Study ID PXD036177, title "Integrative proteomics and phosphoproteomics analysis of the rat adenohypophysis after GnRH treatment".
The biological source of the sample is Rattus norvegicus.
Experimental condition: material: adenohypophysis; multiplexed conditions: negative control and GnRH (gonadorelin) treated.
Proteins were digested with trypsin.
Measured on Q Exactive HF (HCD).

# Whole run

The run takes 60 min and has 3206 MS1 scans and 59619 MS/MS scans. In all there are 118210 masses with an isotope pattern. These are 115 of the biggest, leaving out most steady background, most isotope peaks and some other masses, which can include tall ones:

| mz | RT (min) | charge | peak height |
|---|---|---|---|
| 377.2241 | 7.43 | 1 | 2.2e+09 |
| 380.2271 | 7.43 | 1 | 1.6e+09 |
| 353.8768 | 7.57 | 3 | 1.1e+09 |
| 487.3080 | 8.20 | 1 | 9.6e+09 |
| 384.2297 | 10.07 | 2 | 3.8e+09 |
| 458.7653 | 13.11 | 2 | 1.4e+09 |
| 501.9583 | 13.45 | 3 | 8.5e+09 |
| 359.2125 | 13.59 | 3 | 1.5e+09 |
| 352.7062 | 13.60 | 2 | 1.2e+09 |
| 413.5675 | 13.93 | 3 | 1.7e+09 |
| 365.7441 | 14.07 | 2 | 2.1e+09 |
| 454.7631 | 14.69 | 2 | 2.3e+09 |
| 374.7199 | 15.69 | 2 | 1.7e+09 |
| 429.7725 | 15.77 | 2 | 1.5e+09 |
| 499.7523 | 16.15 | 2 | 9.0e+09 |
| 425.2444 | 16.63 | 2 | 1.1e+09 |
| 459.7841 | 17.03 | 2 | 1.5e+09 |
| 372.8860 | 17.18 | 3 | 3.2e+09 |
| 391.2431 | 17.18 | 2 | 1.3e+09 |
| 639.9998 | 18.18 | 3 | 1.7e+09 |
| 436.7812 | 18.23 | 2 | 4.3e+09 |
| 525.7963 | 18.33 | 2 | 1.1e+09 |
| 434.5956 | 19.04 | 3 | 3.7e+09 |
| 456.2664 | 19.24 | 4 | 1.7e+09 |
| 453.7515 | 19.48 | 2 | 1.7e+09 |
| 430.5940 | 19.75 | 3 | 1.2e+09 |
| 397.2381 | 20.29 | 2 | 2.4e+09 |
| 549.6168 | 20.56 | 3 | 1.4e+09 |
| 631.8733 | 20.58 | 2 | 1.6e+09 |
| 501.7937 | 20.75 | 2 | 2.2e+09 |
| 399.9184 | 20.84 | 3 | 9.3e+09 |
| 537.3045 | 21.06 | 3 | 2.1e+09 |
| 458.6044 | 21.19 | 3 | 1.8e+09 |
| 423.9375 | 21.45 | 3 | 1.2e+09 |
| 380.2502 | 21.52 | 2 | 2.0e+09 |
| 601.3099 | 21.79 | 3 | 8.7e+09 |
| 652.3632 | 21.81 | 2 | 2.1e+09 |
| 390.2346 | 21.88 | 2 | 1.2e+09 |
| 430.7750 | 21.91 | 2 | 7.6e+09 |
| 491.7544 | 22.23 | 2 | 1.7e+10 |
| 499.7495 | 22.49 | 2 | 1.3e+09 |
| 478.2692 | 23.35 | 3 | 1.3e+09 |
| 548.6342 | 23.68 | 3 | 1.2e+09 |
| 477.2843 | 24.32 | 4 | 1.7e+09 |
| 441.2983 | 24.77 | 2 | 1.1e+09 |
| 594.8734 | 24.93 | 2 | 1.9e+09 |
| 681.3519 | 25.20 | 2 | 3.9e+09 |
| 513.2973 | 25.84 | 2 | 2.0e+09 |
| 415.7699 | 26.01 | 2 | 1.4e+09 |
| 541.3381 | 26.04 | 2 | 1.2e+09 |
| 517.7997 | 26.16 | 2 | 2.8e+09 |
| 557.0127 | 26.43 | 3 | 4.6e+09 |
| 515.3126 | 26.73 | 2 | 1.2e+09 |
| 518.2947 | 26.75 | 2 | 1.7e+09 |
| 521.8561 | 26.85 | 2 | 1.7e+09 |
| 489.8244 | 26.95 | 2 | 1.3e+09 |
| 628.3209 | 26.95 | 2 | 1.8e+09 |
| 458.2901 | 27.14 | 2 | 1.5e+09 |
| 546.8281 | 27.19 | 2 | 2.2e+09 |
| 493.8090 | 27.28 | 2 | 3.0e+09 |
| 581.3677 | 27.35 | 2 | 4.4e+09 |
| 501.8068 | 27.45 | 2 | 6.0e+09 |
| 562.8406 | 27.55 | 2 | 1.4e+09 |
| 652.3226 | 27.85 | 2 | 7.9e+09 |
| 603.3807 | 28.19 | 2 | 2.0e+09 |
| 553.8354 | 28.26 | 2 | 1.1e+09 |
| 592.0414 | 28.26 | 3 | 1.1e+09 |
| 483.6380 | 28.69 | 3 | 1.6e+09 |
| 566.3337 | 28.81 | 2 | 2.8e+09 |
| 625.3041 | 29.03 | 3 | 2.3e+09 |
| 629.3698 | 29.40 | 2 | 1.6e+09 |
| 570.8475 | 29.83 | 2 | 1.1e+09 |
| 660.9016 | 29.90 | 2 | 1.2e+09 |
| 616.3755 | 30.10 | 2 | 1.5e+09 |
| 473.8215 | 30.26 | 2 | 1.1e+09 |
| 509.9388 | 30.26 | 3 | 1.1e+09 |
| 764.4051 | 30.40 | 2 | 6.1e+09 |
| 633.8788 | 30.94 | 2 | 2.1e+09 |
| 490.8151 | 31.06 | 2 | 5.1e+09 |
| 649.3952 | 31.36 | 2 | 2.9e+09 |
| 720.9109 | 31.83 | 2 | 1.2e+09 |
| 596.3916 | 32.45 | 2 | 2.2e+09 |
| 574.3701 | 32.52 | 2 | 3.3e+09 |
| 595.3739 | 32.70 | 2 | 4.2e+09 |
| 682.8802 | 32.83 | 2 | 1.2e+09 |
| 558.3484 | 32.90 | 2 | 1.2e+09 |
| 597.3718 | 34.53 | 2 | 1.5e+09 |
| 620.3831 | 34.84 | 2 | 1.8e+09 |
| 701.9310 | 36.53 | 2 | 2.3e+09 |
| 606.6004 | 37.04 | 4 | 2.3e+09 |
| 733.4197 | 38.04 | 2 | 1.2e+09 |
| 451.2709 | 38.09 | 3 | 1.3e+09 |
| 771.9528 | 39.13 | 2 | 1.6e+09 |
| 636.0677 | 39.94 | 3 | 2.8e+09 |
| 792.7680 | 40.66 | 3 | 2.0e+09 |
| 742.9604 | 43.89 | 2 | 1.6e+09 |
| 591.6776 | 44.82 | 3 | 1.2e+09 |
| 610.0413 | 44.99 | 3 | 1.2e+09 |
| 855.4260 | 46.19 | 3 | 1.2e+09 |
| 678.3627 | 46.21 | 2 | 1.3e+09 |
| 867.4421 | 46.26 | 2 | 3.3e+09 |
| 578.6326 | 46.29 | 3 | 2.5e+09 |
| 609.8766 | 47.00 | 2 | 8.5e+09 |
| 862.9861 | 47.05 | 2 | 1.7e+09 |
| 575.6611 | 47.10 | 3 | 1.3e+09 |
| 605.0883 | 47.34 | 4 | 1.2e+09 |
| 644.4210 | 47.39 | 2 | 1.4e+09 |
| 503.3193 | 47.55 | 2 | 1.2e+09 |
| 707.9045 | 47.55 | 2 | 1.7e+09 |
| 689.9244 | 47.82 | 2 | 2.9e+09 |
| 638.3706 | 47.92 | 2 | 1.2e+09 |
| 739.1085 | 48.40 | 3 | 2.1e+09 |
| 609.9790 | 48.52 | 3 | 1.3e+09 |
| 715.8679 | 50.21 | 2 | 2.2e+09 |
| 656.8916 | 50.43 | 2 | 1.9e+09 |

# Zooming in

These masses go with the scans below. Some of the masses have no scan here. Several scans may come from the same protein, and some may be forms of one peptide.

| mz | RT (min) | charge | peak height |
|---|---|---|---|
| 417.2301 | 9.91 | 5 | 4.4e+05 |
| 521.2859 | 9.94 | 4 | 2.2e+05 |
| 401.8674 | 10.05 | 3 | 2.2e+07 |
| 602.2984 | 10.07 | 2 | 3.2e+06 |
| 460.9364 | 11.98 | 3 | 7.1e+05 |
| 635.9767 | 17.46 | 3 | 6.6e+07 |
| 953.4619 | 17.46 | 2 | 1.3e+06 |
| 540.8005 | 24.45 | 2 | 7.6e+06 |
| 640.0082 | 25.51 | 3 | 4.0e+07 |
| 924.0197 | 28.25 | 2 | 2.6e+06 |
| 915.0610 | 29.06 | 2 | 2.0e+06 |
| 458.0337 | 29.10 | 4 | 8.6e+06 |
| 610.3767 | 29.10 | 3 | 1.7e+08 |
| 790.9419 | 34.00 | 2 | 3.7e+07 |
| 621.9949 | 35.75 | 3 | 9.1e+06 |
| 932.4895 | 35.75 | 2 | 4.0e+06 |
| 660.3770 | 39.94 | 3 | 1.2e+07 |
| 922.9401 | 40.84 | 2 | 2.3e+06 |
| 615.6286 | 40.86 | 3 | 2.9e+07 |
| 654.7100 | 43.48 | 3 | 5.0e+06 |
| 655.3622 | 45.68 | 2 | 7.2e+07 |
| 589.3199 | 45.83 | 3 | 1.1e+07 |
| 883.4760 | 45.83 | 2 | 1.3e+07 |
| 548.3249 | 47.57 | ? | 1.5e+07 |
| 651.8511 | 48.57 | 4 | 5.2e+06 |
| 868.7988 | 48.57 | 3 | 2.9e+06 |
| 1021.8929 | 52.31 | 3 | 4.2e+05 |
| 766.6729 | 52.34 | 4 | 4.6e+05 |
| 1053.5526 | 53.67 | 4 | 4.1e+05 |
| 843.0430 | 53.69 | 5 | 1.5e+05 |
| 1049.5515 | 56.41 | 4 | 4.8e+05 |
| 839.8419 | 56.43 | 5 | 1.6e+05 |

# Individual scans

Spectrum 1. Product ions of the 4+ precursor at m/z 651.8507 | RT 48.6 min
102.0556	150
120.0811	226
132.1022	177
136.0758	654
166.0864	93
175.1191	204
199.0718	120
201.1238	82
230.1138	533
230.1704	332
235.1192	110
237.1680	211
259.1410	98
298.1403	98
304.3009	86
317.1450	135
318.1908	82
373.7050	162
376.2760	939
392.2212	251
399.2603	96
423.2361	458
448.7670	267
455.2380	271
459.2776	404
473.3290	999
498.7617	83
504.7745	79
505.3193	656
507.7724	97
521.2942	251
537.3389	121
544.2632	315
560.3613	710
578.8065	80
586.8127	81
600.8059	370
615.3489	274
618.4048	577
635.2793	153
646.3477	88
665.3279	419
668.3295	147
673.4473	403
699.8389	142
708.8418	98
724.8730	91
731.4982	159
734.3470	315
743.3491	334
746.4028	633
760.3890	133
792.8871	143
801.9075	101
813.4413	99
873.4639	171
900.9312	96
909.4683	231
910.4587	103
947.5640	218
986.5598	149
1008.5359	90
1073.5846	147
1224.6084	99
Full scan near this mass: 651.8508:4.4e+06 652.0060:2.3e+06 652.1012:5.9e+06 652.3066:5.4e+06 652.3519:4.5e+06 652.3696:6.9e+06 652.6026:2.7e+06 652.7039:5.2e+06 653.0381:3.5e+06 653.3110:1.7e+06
Possible sequences: {"(+229.16)-AHVFEC(+57.02)NLESSVESIISPK(+229.16)": "firm"}
Source protein: RAD21 homolog (S. pombe) (Rad21, A0A8I6ANZ0)
Annotation:
376.2760 y1
473.3290 y2
237.1680 y2^2
560.3613 y3
673.4473 y4
537.3389 b3
813.4413 b5
544.2632 b7^2
600.8059 b8^2
665.3279 b9^2
708.8418 b10^2
699.8389 b10-H2O^2
743.3491 b11-H2O^2
792.8871 b12-H2O^2
900.9312 b14-H2O^2
102.0556 imm(E)
120.0811 imm(F)
230.1704 intact tag

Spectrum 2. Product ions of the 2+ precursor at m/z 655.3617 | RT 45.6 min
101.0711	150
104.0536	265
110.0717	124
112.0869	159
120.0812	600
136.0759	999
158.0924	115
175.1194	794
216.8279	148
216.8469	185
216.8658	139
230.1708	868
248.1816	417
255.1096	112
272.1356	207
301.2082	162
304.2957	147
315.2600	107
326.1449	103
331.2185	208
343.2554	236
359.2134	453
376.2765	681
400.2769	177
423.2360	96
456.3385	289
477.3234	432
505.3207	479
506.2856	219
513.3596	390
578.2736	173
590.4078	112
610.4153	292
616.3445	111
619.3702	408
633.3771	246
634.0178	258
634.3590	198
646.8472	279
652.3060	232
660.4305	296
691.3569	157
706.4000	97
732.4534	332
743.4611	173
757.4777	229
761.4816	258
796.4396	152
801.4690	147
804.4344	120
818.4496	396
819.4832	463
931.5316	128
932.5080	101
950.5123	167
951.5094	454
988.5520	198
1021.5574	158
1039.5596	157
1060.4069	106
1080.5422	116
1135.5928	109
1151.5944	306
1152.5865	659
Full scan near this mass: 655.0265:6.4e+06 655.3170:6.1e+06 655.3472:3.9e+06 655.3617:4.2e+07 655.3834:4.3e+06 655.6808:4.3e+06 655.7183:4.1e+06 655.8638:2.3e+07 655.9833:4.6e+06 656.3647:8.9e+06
Possible sequences: {"(+229.16)-EFLLSMANR": "firm"}
Source protein: Peptidyl-prolyl cis-trans isomerase G (Ppig, O55035)
Annotation:
175.1194 y1
578.2736 y5
691.3569 y6
804.4344 y7
951.5094 y8
359.2134 b1
506.2856 b2
619.3702 b3
732.4534 b4
819.4832 b5
950.5123 b6
1021.5574 b7
1135.5928 b8
158.0924 y1-NH3
272.1356 y2-NH3
801.4690 b5-H2O
932.5080 b6-H2O
331.2185 a1
646.8472 parent-NH3^2
104.0536 imm(M)
112.0869 imm(R-NH3)
120.0812 imm(F)
230.1708 intact tag

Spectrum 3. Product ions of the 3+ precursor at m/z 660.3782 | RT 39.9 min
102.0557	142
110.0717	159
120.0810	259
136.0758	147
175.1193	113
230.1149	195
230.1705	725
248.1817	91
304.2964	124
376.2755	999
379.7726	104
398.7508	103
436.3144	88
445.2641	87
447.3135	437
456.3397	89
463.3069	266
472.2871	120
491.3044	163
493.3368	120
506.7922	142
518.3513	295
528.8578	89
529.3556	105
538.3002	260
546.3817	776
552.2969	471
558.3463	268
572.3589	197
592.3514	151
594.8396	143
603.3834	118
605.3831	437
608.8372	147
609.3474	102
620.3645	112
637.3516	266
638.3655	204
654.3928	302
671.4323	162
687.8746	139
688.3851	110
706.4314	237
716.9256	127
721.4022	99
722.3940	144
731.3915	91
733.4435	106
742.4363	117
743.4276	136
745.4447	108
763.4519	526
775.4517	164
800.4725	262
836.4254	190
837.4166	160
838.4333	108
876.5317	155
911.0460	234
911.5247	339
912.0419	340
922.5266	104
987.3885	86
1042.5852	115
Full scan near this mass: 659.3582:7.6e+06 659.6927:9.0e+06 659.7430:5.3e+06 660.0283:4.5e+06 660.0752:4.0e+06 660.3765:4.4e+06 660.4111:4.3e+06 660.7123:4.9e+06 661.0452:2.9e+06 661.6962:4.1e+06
Possible sequences: {"(+229.16)-REPLAFC(+57.02)LGTSAAK(+229.16)": "firm"}
Source protein: Long-chain fatty acid transport protein 1 (Slc27a1, P97849)
Annotation:
376.2755 y1
447.3135 y2
518.3513 y3
605.3831 y4
706.4314 y5
763.4519 y6
876.5317 y7
398.7508 b5^2
472.2871 b6^2
552.2969 b7^2
608.8372 b8^2
637.3516 b9^2
687.8746 b10^2
731.3915 b11^2
745.4447 y6-H2O
230.1149 int SAA
102.0557 imm(E)
120.0810 imm(F)
230.1705 intact tag

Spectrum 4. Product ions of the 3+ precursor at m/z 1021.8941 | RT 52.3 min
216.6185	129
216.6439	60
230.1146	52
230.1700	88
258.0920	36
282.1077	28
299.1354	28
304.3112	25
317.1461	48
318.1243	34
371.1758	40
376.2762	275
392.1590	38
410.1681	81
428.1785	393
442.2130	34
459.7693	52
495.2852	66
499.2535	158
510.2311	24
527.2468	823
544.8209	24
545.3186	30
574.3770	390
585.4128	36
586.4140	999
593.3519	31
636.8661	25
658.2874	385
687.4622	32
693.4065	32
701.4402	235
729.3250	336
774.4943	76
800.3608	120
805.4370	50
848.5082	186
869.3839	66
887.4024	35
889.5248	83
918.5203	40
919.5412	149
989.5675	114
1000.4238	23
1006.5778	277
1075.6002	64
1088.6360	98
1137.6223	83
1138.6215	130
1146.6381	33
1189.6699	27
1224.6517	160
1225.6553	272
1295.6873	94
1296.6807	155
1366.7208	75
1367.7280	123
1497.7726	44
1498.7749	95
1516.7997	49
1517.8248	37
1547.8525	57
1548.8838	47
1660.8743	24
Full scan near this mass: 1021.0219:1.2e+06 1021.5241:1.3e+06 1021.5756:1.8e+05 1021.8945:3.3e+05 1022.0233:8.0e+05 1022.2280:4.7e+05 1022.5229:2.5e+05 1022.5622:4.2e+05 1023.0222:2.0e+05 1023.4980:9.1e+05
Possible sequences: {"(+229.16)-LYQGNLAVTTLGSPC(+57.02)LAWDSLPTK(+229.16)": "firm"}
Source protein: Prothrombin (F2, P18292)
Annotation:
376.2762 y1
574.3770 y3
687.4622 y4
774.4943 y5
889.5248 y6
1075.6002 y7
1146.6381 y8
1516.7997 y11
1660.8743 y13
805.4370 b5
918.5203 b6
989.5675 b7
1088.6360 b8
1189.6699 b9
1547.8525 b13
1498.7749 y11-H2O
230.1700 intact tag

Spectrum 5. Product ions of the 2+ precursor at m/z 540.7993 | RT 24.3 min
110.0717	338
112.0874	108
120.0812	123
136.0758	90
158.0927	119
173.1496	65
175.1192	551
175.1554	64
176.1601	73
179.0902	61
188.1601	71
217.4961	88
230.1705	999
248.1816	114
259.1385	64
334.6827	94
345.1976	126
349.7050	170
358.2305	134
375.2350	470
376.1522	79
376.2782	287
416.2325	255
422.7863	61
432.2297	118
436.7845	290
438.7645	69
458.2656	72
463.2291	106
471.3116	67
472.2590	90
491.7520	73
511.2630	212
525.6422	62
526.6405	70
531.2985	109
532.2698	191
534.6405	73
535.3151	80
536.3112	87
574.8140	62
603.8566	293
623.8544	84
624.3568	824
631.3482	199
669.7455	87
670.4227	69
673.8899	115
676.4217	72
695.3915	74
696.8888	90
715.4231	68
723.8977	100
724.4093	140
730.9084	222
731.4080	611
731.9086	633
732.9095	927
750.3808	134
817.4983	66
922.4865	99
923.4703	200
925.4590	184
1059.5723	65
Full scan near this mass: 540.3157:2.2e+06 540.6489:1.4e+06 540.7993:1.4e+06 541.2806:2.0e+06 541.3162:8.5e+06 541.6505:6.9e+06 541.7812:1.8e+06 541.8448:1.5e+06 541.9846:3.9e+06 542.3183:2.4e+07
Possible sequences: no peptide assigned

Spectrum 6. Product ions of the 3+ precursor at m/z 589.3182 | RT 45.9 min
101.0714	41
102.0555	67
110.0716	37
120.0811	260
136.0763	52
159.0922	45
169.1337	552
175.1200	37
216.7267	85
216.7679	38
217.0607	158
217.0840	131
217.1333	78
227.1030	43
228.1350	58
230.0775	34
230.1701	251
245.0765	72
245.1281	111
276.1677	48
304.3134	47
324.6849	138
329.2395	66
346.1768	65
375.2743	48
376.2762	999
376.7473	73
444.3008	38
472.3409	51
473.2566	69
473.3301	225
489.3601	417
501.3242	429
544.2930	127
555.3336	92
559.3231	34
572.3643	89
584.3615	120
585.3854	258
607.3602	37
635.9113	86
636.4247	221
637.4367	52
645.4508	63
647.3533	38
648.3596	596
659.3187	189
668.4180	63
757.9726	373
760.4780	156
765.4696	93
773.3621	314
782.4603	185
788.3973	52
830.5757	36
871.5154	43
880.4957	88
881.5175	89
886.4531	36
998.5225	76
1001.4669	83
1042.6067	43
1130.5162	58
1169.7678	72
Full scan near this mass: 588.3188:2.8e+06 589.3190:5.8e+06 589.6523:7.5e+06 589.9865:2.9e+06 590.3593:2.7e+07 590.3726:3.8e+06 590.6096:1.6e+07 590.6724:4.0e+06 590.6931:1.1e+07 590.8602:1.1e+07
Possible sequences: {"(+229.16)-GGEADNLDEFLK(+229.16)": "firm"}
Source protein: RAD21 homolog (S. pombe) (Rad21, A0A8I6ANZ0)
Annotation:
376.2762 y1
489.3601 y2
636.4247 y3
765.4696 y4
880.4957 y5
647.3533 y9^2
473.2566 b3
544.2930 b4
659.3187 b5
773.3621 b6
886.4531 b7
1001.4669 b8
1130.5162 b9
102.0555 imm(E)
120.0811 imm(F)
230.1701 intact tag

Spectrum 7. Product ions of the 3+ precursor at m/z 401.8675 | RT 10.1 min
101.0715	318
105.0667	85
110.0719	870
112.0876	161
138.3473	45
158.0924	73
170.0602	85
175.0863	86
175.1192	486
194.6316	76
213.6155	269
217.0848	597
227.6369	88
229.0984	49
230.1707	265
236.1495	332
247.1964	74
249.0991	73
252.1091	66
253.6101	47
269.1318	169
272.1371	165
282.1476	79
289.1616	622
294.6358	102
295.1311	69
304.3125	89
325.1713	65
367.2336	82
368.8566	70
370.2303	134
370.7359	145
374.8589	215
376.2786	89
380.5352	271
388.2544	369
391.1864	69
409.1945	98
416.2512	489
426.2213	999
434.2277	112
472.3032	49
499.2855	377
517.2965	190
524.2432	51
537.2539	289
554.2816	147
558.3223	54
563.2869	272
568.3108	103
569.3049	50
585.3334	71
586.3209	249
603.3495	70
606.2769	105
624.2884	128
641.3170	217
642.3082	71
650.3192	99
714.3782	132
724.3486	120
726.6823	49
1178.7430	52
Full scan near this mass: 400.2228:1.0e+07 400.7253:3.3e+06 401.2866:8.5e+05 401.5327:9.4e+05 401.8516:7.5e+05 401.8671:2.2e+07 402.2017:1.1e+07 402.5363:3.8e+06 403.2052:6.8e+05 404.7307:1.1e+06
Possible sequences: {"(+229.16)-WM(+15.99)SQHNR": "firm"}
Source protein: Platelet-activating factor acetylhydrolase IB subunit alpha2 (Pafah1b2, O35264)
Annotation:
175.1192 y1
289.1616 y2
426.2213 y3
213.6155 y3^2
554.2816 y4
641.3170 y5
416.2512 b1
563.2869 b2
650.3192 b3
158.0924 y1-NH3
272.1371 y2-NH3
409.1945 y3-NH3
537.2539 y4-NH3
269.1318 y4-NH3^2
624.2884 y5-NH3
724.3486 y6-CH4SO
499.2855 b2-CH4SO
586.3209 b3-CH4SO
714.3782 b4-CH4SO
388.2544 a1
380.5352 parent-CH4SO^3
252.1091 int HN
101.0715 imm(Q)
110.0719 imm(H)
112.0876 imm(R-NH3)
230.1707 intact tag

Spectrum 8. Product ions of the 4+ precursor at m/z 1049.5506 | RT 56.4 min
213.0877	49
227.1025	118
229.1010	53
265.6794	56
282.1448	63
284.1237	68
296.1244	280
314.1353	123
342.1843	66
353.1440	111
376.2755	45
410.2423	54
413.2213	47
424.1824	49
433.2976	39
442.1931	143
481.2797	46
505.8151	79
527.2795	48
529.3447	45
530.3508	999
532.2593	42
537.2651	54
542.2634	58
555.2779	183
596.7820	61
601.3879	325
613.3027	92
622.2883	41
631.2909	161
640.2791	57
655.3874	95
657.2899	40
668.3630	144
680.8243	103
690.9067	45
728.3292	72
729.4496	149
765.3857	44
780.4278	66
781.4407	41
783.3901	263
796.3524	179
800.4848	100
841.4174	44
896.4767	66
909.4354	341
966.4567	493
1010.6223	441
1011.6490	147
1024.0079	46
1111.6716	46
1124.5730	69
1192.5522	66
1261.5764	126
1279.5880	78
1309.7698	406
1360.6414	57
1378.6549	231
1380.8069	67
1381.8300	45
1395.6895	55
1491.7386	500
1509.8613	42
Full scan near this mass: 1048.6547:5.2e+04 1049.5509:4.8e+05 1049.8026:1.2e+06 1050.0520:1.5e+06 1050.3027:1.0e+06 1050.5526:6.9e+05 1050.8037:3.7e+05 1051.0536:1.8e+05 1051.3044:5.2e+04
Possible sequences: {"(+229.16)-FC(+57.02)SGDLGPESVLPDTQLLDPMLAEAPTTPLAQAPGK(+229.16)": "firm"}
Source protein: Long-chain fatty acid transport protein 1 (Slc27a1, P97849)
Annotation:
376.2755 y1
433.2976 y2
530.3508 y3
265.6794 y3^2
601.3879 y4
729.4496 y5
800.4848 y6
1010.6223 y8
505.8151 y8^2
1111.6716 y9
1309.7698 y11
655.3874 y11^2
1380.8069 y12
690.9067 y12^2
1509.8613 y13
537.2651 b2
796.3524 b5
909.4354 b6
966.4567 b7
1192.5522 b9
1279.5880 b10
1378.6549 b11
1491.7386 b12
1261.5764 b10-H2O
1360.6414 b11-H2O
213.0877 int PD
227.1025 int PE
229.1010 int PM
284.1237 int GPE
296.1244 int PES-H2O
314.1353 int PES
342.1843 int PML
410.2423 int PLAQ
413.2213 int PMLA
442.1931 int PDTQ
481.2797 int PLAQA
542.2634 int PMLAE
555.2779 int PDTQL
613.3027 int PMLAEA
668.3630 int PDTQLL

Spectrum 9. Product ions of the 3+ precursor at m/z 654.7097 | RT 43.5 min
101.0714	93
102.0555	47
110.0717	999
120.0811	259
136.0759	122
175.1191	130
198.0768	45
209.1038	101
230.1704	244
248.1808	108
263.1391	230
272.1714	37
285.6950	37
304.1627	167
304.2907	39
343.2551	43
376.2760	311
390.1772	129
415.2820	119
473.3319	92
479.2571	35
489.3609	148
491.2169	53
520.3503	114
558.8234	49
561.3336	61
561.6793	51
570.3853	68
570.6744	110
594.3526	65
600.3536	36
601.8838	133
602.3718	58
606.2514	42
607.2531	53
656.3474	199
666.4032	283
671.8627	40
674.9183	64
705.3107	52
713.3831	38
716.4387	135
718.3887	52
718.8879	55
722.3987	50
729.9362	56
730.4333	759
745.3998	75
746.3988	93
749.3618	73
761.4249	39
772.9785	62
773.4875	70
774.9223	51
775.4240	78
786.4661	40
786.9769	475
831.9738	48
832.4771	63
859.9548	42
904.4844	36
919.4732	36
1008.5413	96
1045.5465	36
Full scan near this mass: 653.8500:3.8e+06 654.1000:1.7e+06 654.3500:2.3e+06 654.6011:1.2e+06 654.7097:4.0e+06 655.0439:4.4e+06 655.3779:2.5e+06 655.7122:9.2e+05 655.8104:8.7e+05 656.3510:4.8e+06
Possible sequences: {"(+229.16)-EIK(+229.16)PLYEQLHAY": "good"}
Source protein: Angiotensin-converting enzyme 2 (Ace2, Q5EGZ1)
Annotation:
390.1772 y3
415.2820 b3^2
520.3503 b5^2
601.8838 b6^2
666.4032 b7^2
730.4333 b8^2
786.9769 b9^2
209.1038 int HA
101.0714 imm(Q)
102.0555 imm(E)
110.0717 imm(H)
136.0759 imm(Y)
230.1704 intact tag

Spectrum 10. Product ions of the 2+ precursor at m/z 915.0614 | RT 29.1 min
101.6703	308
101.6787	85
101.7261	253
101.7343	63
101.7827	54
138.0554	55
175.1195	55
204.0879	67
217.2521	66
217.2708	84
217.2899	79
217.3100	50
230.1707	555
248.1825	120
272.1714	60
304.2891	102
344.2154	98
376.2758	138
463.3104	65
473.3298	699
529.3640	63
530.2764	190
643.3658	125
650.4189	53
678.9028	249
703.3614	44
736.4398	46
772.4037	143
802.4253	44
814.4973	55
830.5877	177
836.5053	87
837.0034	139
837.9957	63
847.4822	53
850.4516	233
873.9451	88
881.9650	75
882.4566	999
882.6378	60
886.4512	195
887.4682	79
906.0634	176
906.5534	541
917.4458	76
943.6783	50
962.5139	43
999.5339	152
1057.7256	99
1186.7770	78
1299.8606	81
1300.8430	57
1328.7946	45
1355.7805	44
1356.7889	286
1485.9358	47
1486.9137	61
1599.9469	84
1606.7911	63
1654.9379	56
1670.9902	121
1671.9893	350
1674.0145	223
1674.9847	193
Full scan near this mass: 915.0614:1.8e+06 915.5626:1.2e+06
Possible sequences: {"(+229.16)-NGELENIK(+229.16)PK(+229.16)": "firm"}
Source protein: Platelet-activating factor acetylhydrolase IB subunit alpha2 (Pafah1b2, O35264)
Annotation:
376.2758 y1
473.3298 y2
830.5877 y3
943.6783 y4
1057.7256 y5
529.3640 y5^2
1186.7770 y6
1299.8606 y7
650.4189 y7^2
344.2154 b1
530.2764 b3
643.3658 b4
772.4037 b5
886.4512 b6
999.5339 b7
1356.7889 b8
678.9028 b8^2
1328.7946 a8
906.0634 parent-H2O^2
906.5534 parent-NH3^2
230.1707 intact tag

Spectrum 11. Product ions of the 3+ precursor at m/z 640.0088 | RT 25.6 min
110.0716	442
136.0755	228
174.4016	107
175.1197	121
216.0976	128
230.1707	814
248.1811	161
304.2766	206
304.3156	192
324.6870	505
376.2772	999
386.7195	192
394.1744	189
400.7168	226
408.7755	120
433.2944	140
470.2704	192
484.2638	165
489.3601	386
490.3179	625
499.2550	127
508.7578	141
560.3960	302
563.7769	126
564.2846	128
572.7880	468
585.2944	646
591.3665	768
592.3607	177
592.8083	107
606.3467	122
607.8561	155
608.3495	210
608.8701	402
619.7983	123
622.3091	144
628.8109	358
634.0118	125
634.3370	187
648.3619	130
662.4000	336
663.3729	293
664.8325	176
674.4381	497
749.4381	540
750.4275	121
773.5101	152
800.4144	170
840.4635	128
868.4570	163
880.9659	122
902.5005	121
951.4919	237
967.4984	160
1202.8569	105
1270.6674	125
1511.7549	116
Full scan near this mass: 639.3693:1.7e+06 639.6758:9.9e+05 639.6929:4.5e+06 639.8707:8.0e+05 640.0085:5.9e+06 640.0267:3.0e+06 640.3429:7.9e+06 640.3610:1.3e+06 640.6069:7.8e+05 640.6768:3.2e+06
Possible sequences: {"(+229.16)-RFDGYVSDSATNK(+229.16)": "firm"}
Source protein: Long-chain fatty acid transport protein 1 (Slc27a1, P97849)
Annotation:
376.2772 y1
490.3179 y2
591.3665 y3
662.4000 y4
749.4381 y5
951.4919 y7
1270.6674 y10
648.3619 b3
324.6870 b3^2
868.4570 b5
484.2638 b6^2
585.2944 b8^2
628.8109 b9^2
619.7983 b9-H2O^2
634.0118 parent-H2O^3
634.3370 parent-NH3^3
216.0976 int TN
136.0755 imm(Y)
230.1707 intact tag

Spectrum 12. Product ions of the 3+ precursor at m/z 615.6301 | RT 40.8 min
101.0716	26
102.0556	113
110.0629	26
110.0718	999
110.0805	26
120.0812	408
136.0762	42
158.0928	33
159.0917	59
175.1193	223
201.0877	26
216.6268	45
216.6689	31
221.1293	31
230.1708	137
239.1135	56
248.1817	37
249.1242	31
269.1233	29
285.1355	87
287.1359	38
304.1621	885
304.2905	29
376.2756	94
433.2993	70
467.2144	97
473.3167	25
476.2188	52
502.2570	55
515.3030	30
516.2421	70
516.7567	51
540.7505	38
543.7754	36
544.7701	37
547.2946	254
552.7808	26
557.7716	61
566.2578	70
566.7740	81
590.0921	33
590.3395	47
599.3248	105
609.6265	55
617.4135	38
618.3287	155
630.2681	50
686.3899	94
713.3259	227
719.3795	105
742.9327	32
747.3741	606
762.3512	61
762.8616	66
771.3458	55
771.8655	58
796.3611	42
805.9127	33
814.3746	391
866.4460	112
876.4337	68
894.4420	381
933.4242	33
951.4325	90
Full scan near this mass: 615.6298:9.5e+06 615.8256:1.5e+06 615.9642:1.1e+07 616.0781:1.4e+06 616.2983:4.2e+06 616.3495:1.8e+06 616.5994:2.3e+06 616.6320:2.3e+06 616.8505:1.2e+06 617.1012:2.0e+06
Possible sequences: {"(+229.16)-TTDAEFHTFFDER": "firm"}
Source protein: Prothrombin (F2, P18292)
Annotation:
175.1193 y1
304.1621 y2
566.2578 y4
713.3259 y5
814.3746 y6
951.4325 y7
476.2188 y7^2
547.2946 b3
618.3287 b4
747.3741 b5
894.4420 b6
566.7740 b8^2
158.0928 y1-NH3
287.1359 y2-NH3
796.3611 y6-H2O
933.4242 y7-H2O
467.2144 y7-H2O^2
540.7505 y8-H2O^2
876.4337 b6-H2O
557.7716 b8-H2O^2
762.3512 b11-H2O^2
590.3395 a4
719.3795 a5
866.4460 a6
609.6265 parent-H2O^3
201.0877 int AE
221.1293 int TF-CO
239.1135 int HT
249.1242 int TF
285.1355 int FH
102.0556 imm(E)
110.0718 imm(H)
120.0812 imm(F)
230.1708 intact tag

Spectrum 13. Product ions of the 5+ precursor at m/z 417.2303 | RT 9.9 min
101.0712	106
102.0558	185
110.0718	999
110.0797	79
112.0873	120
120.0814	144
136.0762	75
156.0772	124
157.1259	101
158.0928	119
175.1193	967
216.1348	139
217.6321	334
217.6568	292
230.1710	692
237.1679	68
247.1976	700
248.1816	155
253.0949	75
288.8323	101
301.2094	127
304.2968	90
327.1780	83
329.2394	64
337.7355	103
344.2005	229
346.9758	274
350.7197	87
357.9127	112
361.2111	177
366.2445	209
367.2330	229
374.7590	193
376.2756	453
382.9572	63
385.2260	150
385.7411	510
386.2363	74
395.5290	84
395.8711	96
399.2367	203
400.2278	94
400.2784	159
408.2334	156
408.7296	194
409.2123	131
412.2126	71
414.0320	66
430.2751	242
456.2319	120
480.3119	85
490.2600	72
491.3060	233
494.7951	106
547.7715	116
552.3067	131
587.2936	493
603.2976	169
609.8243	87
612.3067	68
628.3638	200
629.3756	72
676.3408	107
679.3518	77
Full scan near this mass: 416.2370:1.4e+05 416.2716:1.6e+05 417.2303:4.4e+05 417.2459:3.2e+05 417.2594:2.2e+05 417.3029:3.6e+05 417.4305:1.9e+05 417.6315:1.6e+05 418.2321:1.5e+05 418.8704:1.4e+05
Possible sequences: {"(+229.16)-SK(+229.16)GQEN(+0.98)DHVHDK(+229.16)": "firm"}
Source protein: Peptidyl-prolyl cis-trans isomerase G (Ppig, O55035)
Annotation:
376.2756 y1
491.3060 y2
628.3638 y3
288.8323 y5^3
490.2600 y6^2
327.1780 y6^3
547.7715 y7^2
612.3067 y8^2
337.7355 b2^2
366.2445 b3^2
430.2751 b4^2
494.7951 b5^2
552.3067 b6^2
609.8243 b7^2
603.2976 y8-H2O^2
101.0712 imm(Q)
102.0558 imm(E)
110.0718 imm(H)
230.1710 intact tag

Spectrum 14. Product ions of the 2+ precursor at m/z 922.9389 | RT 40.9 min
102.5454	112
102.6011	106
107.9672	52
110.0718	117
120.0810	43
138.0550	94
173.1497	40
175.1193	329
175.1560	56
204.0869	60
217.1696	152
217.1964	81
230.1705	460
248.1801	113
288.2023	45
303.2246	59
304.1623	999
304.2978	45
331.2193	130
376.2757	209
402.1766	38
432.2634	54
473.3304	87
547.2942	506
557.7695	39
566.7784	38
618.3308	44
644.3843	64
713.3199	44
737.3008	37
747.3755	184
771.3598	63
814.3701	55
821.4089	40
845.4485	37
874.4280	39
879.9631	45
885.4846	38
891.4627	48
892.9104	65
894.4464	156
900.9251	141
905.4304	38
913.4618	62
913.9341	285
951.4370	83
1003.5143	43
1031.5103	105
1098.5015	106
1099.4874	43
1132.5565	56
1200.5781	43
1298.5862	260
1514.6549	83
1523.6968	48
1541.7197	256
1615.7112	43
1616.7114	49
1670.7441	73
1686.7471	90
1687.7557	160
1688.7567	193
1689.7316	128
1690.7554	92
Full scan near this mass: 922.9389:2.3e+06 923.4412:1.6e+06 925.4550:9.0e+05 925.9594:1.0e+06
Same neutral mass as scan 12, at another charge and at about the same time. The peaks in common include scan 12's b5, b6, b8^2, y1, y2, y5, y6 and y7.
Possible sequences: {"(+229.16)-TTDAEFHTFFDER": "firm"}
Source protein: Prothrombin (F2, P18292)
Annotation:
175.1193 y1
304.1623 y2
713.3199 y5
814.3701 y6
951.4370 y7
1098.5015 y8
1298.5862 y10
1514.6549 y12
331.2193 b1
432.2634 b2
547.2942 b3
618.3308 b4
747.3755 b5
894.4464 b6
1031.5103 b7
1132.5565 b8
566.7784 b8^2
1541.7197 b11
771.3598 b11^2
1670.7441 b12
557.7695 b8-H2O^2
1523.6968 b11-H2O
303.2246 a1
913.9341 parent-H2O^2
110.0718 imm(H)
120.0810 imm(F)
230.1705 intact tag

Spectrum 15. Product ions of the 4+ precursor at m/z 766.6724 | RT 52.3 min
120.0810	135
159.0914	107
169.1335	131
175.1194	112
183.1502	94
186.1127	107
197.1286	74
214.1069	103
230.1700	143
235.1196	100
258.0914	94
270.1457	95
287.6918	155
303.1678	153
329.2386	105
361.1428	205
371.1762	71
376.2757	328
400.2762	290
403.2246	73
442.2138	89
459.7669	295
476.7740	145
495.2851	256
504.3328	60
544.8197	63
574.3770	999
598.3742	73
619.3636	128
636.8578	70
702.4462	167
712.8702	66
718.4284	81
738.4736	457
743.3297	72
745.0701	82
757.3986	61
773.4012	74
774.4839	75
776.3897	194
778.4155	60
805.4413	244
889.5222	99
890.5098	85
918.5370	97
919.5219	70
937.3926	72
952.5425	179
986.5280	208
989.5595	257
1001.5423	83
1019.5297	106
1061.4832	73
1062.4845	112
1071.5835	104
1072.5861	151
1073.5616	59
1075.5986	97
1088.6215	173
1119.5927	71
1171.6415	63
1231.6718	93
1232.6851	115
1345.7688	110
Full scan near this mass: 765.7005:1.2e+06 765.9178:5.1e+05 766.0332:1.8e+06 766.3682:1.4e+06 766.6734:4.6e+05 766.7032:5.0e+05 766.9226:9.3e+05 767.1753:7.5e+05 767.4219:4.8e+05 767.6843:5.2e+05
The same neutral mass as scan 4, at another charge and at about the same time. Shared peaks include scan 4's b6, b7, b8, y1, y3, y5, y6 and y7.
Possible sequences: {"(+229.16)-LYQGNLAVTTLGSPC(+57.02)LAWDSLPTK(+229.16)": "good"}
Source protein: Prothrombin (F2, P18292)
Annotation:
376.2757 y1
574.3770 y3
287.6918 y3^2
774.4839 y5
889.5222 y6
1075.5986 y7
1073.5616 y18^2
805.4413 b5
918.5370 b6
989.5595 b7
1088.6215 b8
371.1762 int PC(+57.02)L
442.2138 int PC(+57.02)LA
159.0914 imm(W)
230.1700 intact tag

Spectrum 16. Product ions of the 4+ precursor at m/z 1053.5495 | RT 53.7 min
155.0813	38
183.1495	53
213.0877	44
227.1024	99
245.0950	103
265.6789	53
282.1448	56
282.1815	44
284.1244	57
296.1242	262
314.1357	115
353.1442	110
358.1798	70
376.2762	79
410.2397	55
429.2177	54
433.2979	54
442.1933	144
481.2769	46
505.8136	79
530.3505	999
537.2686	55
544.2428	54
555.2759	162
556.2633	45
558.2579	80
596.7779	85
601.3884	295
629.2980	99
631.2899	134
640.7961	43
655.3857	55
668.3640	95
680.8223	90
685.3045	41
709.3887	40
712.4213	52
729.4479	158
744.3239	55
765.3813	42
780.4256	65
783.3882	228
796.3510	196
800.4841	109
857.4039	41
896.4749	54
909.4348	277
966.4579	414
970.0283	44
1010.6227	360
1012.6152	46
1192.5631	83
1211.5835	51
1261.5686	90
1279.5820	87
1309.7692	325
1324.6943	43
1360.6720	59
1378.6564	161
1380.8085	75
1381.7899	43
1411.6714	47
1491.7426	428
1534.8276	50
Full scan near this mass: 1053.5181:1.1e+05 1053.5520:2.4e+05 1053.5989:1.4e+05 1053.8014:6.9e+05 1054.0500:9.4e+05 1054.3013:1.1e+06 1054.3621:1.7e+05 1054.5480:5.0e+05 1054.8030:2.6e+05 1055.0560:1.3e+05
Compared with scan 8, this peptide measures about 16.00 Da heavier. The peaks in common include scan 8's y4, y5, y6, y8, y8^2, y11, y11^2 and y12.
Possible sequences: {"(+229.16)-FC(+57.02)SGDLGPESVLPDTQLLDPM(+15.99)LAEAPTTPLAQAPGK(+229.16)": "good"}
Source protein: Long-chain fatty acid transport protein 1 (Slc27a1, P97849)
Annotation:
376.2762 y1
433.2979 y2
530.3505 y3
265.6789 y3^2
601.3884 y4
729.4479 y5
800.4841 y6
1010.6227 y8
505.8136 y8^2
1309.7692 y11
655.3857 y11^2
1380.8085 y12
537.2686 b2
796.3510 b5
909.4348 b6
966.4579 b7
1192.5631 b9
1279.5820 b10
1378.6564 b11
1491.7426 b12
712.4213 y5-NH3
1261.5686 b10-H2O
155.0813 int GP
213.0877 int PD
227.1024 int PE
245.0950 int PM(+15.99)
282.1815 int PLA
284.1244 int GPE
296.1242 int PES-H2O
314.1357 int PES
358.1798 int PM(+15.99)L
410.2397 int PLAQ
429.2177 int PM(+15.99)LA
442.1933 int PDTQ
481.2769 int PLAQA
555.2759 int PDTQL
558.2579 int PM(+15.99)LAE
629.2980 int PM(+15.99)LAEA
668.3640 int PDTQLL

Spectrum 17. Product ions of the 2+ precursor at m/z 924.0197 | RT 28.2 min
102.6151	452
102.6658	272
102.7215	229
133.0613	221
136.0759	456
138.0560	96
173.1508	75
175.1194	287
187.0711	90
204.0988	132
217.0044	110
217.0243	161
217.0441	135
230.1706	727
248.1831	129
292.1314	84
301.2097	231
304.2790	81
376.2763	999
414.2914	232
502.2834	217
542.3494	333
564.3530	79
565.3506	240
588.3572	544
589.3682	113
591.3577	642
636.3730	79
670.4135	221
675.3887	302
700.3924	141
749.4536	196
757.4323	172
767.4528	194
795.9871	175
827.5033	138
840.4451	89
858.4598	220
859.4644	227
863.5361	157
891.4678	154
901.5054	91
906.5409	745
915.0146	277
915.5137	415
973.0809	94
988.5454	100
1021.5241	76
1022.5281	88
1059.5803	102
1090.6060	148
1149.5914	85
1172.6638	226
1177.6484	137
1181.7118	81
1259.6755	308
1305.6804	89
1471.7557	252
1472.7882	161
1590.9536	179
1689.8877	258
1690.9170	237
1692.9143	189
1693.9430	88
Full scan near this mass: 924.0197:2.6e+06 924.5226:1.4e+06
Possible sequences: {"(+229.16)-ALQQSGSSALSPDK(+229.16)": "firm"}
Source protein: Angiotensin-converting enzyme 2 (Ace2, Q5EGZ1)
Annotation:
376.2763 y1
588.3572 y3
675.3887 y4
1090.6060 y9
1177.6484 y10
1305.6804 y11
301.2097 b1
414.2914 b2
542.3494 b3
670.4135 b4
757.4323 b5
901.5054 b7
988.5454 b8
1059.5803 b9
1172.6638 b10
1259.6755 b11
1471.7557 b13
915.0146 parent-H2O^2
915.5137 parent-NH3^2
230.1706 intact tag

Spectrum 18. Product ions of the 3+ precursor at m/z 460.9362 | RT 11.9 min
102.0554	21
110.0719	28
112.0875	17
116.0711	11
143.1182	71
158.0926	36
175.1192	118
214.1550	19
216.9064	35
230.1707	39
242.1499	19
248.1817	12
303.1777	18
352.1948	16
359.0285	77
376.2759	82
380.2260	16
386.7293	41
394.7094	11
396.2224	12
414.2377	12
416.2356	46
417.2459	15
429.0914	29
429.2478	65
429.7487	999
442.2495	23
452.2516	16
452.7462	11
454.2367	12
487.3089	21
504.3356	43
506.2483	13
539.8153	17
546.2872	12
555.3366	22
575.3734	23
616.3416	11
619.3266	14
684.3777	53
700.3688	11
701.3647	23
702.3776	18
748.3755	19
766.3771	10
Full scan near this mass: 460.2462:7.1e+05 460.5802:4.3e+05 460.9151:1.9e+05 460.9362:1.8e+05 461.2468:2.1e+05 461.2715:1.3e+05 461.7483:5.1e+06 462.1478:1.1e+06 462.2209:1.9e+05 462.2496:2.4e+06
Possible sequences: {"(+229.16)-RLHELAEQR": "good"}
Source protein: G patch domain containing 8 (Gpatch8, A0A8I6G8E6)
Annotation:
175.1192 y1
303.1777 y2
616.3416 y5
539.8153 b7^2
158.0926 y1-NH3
102.0554 imm(E)
110.0719 imm(H)
112.0875 imm(R-NH3)
230.1707 intact tag

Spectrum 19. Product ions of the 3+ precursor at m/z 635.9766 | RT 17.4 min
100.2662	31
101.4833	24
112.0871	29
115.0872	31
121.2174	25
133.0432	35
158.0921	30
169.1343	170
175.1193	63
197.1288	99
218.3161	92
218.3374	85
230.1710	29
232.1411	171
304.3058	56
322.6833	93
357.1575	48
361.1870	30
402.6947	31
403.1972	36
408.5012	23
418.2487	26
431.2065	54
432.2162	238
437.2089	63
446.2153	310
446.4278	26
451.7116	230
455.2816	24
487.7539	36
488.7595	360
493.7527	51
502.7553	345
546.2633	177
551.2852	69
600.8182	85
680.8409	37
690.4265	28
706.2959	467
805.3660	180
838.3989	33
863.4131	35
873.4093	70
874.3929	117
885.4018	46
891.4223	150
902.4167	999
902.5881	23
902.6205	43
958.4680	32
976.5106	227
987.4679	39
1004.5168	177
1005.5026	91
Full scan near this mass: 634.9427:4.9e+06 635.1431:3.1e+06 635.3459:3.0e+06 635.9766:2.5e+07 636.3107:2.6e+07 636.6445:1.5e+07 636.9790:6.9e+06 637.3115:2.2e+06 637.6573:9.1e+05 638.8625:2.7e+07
Possible sequences: {"(+229.16)-REEC(+57.02)SIPVC(+57.02)GQEGR": "firm"}
Source protein: Prothrombin (F2, P18292)
Annotation:
175.1193 y1
232.1411 y2
361.1870 y3
546.2633 y5
706.2959 y6
805.3660 y7
902.4167 y8
451.7116 y8^2
322.6833 b3^2
402.6947 b4^2
891.4223 b5
446.2153 b5^2
1004.5168 b6
502.7553 b6^2
551.2852 b7^2
600.8182 b8^2
680.8409 b9^2
158.0921 y1-NH3
873.4093 b5-H2O
874.3929 b5-NH3
437.2089 b5-H2O^2
493.7527 b6-H2O^2
976.5106 a6
169.1343 int PV-CO
197.1288 int PV
357.1575 int PVC(+57.02)
112.0871 imm(R-NH3)
133.0432 imm(C(cam))
230.1710 intact tag

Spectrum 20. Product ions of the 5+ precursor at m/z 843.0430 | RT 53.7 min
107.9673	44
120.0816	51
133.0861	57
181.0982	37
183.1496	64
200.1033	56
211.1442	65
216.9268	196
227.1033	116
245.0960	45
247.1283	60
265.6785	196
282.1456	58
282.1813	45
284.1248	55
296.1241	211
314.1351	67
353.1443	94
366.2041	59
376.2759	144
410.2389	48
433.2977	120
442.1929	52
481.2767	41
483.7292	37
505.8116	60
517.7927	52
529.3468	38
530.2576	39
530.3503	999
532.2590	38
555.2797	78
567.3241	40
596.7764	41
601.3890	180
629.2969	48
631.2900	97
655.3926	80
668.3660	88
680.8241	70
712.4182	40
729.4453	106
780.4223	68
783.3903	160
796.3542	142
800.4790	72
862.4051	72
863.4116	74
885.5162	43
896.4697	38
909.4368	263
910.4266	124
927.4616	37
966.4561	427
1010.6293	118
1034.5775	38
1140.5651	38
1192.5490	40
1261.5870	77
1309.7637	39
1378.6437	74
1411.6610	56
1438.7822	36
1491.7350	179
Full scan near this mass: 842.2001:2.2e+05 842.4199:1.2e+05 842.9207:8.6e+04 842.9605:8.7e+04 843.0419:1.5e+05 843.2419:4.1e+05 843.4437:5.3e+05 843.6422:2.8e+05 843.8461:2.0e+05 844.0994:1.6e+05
Same neutral mass as scan 16, at another charge and at about the same time. Recurring here: scan 16's y3^2, y4, y5, y6, y8, y8^2, y11 and y11^2.
Possible sequences: {"(+229.16)-FC(+57.02)SGDLGPESVLPDTQLLDPM(+15.99)LAEAPTTPLAQAPGK(+229.16)": "good"}
Source protein: Long-chain fatty acid transport protein 1 (Slc27a1, P97849)
Annotation:
376.2759 y1
433.2977 y2
530.3503 y3
265.6785 y3^2
601.3890 y4
729.4453 y5
800.4790 y6
1010.6293 y8
505.8116 y8^2
1309.7637 y11
655.3926 y11^2
796.3542 b5
909.4368 b6
966.4561 b7
1192.5490 b9
1378.6437 b11
1491.7350 b12
712.4182 y5-NH3
1261.5870 b10-H2O
183.1496 int LP-CO
200.1033 int AQ
211.1442 int LP
227.1033 int PE
245.0960 int PM(+15.99)
282.1813 int PLA
284.1248 int GPE
296.1241 int PES-H2O
314.1351 int PES
410.2389 int PLAQ
442.1929 int PDTQ
481.2767 int PLAQA
555.2797 int PDTQL
629.2969 int PM(+15.99)LAEA
668.3660 int PDTQLL
120.0816 imm(F)

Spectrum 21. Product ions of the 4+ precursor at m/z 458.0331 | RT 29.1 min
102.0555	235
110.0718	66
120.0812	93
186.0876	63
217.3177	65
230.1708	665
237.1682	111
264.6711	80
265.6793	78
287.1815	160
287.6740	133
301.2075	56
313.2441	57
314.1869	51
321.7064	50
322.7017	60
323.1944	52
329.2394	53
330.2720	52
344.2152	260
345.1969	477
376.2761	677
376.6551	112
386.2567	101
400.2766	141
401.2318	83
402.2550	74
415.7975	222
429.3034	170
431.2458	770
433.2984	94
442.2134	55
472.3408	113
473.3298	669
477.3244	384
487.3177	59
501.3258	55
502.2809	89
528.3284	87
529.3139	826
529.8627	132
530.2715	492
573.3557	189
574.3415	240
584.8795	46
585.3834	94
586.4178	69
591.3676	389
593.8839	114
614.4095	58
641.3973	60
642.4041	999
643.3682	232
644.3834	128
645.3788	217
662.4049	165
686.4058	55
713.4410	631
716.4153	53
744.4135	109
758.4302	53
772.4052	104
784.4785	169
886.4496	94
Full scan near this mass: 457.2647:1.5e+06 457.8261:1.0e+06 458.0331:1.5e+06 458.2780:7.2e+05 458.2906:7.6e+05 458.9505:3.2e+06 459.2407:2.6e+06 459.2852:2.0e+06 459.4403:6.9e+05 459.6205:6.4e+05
Same neutral mass as scan 10, at another charge and at about the same time. Shared peaks include that scan's b1, b4, b5, b6, y1 and y2.
Possible sequences: {"(+229.16)-NGELENIK(+229.16)PK(+229.16)": "firm"}
Source protein: Platelet-activating factor acetylhydrolase IB subunit alpha2 (Pafah1b2, O35264)
Annotation:
376.2761 y1
473.3298 y2
237.1682 y2^2
415.7975 y3^2
472.3408 y4^2
593.8839 y6^2
344.2152 b1
401.2318 b2
643.3682 b4
772.4052 b5
886.4496 b6
584.8795 y6-H2O^2
502.2809 a3
744.4135 a5
102.0555 imm(E)
230.1708 intact tag
Looks chimeric with: (+229.16)-AVELAANTK(+229.16) (3+, m/z 458.95): b2 400.2766, y2 477.3244, y3 591.3676, b4 642.4041, y4 662.4049, b5 713.4410, b6 784.4785

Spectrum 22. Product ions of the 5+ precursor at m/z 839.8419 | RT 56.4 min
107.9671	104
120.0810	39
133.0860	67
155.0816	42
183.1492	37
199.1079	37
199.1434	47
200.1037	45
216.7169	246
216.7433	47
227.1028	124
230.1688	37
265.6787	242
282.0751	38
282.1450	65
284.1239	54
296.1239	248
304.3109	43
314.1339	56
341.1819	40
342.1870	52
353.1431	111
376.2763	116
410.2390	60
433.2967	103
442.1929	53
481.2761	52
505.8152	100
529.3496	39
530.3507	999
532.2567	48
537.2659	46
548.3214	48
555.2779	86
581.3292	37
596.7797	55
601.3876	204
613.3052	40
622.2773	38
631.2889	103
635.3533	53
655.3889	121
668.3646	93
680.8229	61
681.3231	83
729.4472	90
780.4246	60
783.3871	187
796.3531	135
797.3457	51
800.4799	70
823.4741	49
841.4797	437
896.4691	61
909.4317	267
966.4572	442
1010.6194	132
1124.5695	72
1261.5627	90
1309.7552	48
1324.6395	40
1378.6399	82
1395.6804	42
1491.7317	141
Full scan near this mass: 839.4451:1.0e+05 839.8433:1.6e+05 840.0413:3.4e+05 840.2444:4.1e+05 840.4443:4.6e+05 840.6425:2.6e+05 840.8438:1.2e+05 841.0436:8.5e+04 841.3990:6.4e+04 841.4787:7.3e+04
The same neutral mass as scan 8, in a different charge state and at about the same time. The peaks in common include that scan's y3^2, y4, y5, y6, y8, y8^2, y11 and y11^2.
Possible sequences: {"(+229.16)-FC(+57.02)SGDLGPESVLPDTQLLDPMLAEAPTTPLAQAPGK(+229.16)": "good"}
Source protein: Long-chain fatty acid transport protein 1 (Slc27a1, P97849)
Annotation:
376.2763 y1
433.2967 y2
530.3507 y3
265.6787 y3^2
601.3876 y4
729.4472 y5
800.4799 y6
1010.6194 y8
505.8152 y8^2
1309.7552 y11
655.3889 y11^2
537.2659 b2
681.3231 b4
796.3531 b5
909.4317 b6
966.4572 b7
1378.6399 b11
1491.7317 b12
1261.5627 b10-H2O
155.0816 int GP
199.1079 int PT
200.1037 int AQ
227.1028 int PE
284.1239 int GPE
296.1239 int PES-H2O
314.1339 int PES
342.1870 int PML
410.2390 int PLAQ
442.1929 int PDTQ
481.2761 int PLAQA
555.2779 int PDTQL
581.3292 int PTTPLA
613.3052 int PMLAEA
668.3646 int PDTQLL
120.0810 imm(F)
230.1688 intact tag

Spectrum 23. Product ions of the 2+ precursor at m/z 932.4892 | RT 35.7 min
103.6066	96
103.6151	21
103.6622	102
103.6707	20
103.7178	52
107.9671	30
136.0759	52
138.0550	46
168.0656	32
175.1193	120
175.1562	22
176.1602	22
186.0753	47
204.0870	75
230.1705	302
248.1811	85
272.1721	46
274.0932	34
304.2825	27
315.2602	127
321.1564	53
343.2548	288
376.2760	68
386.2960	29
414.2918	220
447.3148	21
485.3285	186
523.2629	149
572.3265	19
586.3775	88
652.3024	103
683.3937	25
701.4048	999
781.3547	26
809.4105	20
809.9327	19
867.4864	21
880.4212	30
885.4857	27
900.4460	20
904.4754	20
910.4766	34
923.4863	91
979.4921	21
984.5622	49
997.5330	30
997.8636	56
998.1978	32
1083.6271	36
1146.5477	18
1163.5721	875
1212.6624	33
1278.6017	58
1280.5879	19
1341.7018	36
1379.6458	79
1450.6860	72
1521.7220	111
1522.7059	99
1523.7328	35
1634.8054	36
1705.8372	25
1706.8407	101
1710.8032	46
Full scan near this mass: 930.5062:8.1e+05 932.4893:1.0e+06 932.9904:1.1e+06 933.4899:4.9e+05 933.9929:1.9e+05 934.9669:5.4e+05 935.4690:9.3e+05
Possible sequences: {"(+229.16)-LAATDPSVVEEGGAYR": "firm"}
Source protein: Lipocalin/cytosolic fatty-acid binding domain-containing protein (Paepl1, A0A8I6GKL6)
Annotation:
175.1193 y1
523.2629 y5
652.3024 y6
781.3547 y7
880.4212 y8
979.4921 y9
1163.5721 y11
1278.6017 y12
1379.6458 y13
1450.6860 y14
1521.7220 y15
343.2548 b1
414.2918 b2
485.3285 b3
586.3775 b4
701.4048 b5
885.4857 b7
984.5622 b8
1083.6271 b9
1212.6624 b10
1341.7018 b11
321.1564 y2-NH3
1146.5477 y11-NH3
683.3937 b5-H2O
867.4864 b7-H2O
315.2602 a1
386.2960 a2
923.4863 parent-H2O^2
136.0759 imm(Y)
230.1705 intact tag

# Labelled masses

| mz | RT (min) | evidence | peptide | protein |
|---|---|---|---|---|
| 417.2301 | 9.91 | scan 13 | (+229.16)-SK(+229.16)GQEN(+0.98)DHVHDK(+229.16) | Ppig |
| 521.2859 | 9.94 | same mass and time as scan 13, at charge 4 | (+229.16)-SK(+229.16)GQEN(+0.98)DHVHDK(+229.16) | Ppig |
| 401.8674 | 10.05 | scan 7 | (+229.16)-WM(+15.99)SQHNR | Pafah1b2 |
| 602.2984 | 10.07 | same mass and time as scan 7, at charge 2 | (+229.16)-WM(+15.99)SQHNR | Pafah1b2 |
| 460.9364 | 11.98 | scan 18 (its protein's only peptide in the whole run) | (+229.16)-RLHELAEQR | Gpatch8 (rests on one peptide) |
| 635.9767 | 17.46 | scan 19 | (+229.16)-REEC(+57.02)SIPVC(+57.02)GQEGR | F2 |
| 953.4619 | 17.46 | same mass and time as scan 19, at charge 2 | (+229.16)-REEC(+57.02)SIPVC(+57.02)GQEGR | F2 |
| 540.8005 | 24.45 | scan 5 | unknown | - |
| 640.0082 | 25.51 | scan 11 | (+229.16)-RFDGYVSDSATNK(+229.16) | Slc27a1 |
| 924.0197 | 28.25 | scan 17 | (+229.16)-ALQQSGSSALSPDK(+229.16) | Ace2 |
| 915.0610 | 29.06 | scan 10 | (+229.16)-NGELENIK(+229.16)PK(+229.16) | Pafah1b2 |
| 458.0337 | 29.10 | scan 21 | (+229.16)-NGELENIK(+229.16)PK(+229.16) | Pafah1b2 |
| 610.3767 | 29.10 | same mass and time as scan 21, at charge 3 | (+229.16)-NGELENIK(+229.16)PK(+229.16) | Pafah1b2 |
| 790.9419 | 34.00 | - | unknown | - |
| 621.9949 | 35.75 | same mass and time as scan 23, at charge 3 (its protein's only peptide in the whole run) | (+229.16)-LAATDPSVVEEGGAYR | Paepl1 (rests on one peptide) |
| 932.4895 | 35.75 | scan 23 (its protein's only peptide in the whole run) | (+229.16)-LAATDPSVVEEGGAYR | Paepl1 (rests on one peptide) |
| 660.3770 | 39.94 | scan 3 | (+229.16)-REPLAFC(+57.02)LGTSAAK(+229.16) | Slc27a1 |
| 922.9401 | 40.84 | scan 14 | (+229.16)-TTDAEFHTFFDER | F2 |
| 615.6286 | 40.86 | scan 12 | (+229.16)-TTDAEFHTFFDER | F2 |
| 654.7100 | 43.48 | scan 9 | (+229.16)-EIK(+229.16)PLYEQLHAY | Ace2 |
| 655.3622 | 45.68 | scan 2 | (+229.16)-EFLLSMANR | Ppig |
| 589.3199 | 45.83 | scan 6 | (+229.16)-GGEADNLDEFLK(+229.16) | Rad21 |
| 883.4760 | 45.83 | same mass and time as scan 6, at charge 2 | (+229.16)-GGEADNLDEFLK(+229.16) | Rad21 |
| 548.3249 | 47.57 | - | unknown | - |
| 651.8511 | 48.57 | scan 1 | (+229.16)-AHVFEC(+57.02)NLESSVESIISPK(+229.16) | Rad21 |
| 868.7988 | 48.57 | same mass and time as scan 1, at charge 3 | (+229.16)-AHVFEC(+57.02)NLESSVESIISPK(+229.16) | Rad21 |
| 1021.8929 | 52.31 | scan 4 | (+229.16)-LYQGNLAVTTLGSPC(+57.02)LAWDSLPTK(+229.16) | F2 |
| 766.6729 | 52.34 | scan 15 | (+229.16)-LYQGNLAVTTLGSPC(+57.02)LAWDSLPTK(+229.16) | F2 |
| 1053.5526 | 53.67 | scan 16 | (+229.16)-FC(+57.02)SGDLGPESVLPDTQLLDPM(+15.99)LAEAPTTPLAQAPGK(+229.16) | Slc27a1 |
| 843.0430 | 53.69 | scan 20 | (+229.16)-FC(+57.02)SGDLGPESVLPDTQLLDPM(+15.99)LAEAPTTPLAQAPGK(+229.16) | Slc27a1 |
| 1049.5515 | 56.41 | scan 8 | (+229.16)-FC(+57.02)SGDLGPESVLPDTQLLDPMLAEAPTTPLAQAPGK(+229.16) | Slc27a1 |
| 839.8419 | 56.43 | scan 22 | (+229.16)-FC(+57.02)SGDLGPESVLPDTQLLDPMLAEAPTTPLAQAPGK(+229.16) | Slc27a1 |

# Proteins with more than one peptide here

- Scans 1 and 6: 2 peptides of RAD21 homolog (S. pombe) (Rad21, A0A8I6ANZ0). These scans cover residues 30-48 and 407-418 of its 635 residues.
- Scans 2 and 13: 2 peptides of Peptidyl-prolyl cis-trans isomerase G (Ppig, O55035). These scans cover residues 107-115 and 723-734 of its 752 residues.
- Scans 3, 8, 11, 16, 20 and 22: 3 peptides of Long-chain fatty acid transport protein 1 (Slc27a1, P97849). These scans cover residues 164-177, 203-238 and 462-474 of its 646 residues.
- Scans 4, 12, 14, 15 and 19: 3 peptides of Prothrombin (F2, P18292). These scans cover residues 179-192, 222-245 and 311-323 of its 617 residues.
- Scans 7, 10 and 21: 2 peptides of Platelet-activating factor acetylhydrolase IB subunit alpha2 (Pafah1b2, O35264). These scans cover residues 24-30 and 87-96 of its 229 residues.
- Scans 9 and 17: 2 peptides of Angiotensin-converting enzyme 2 (Ace2, Q5EGZ1). These scans cover residues 99-112 and 232-243 of its 805 residues.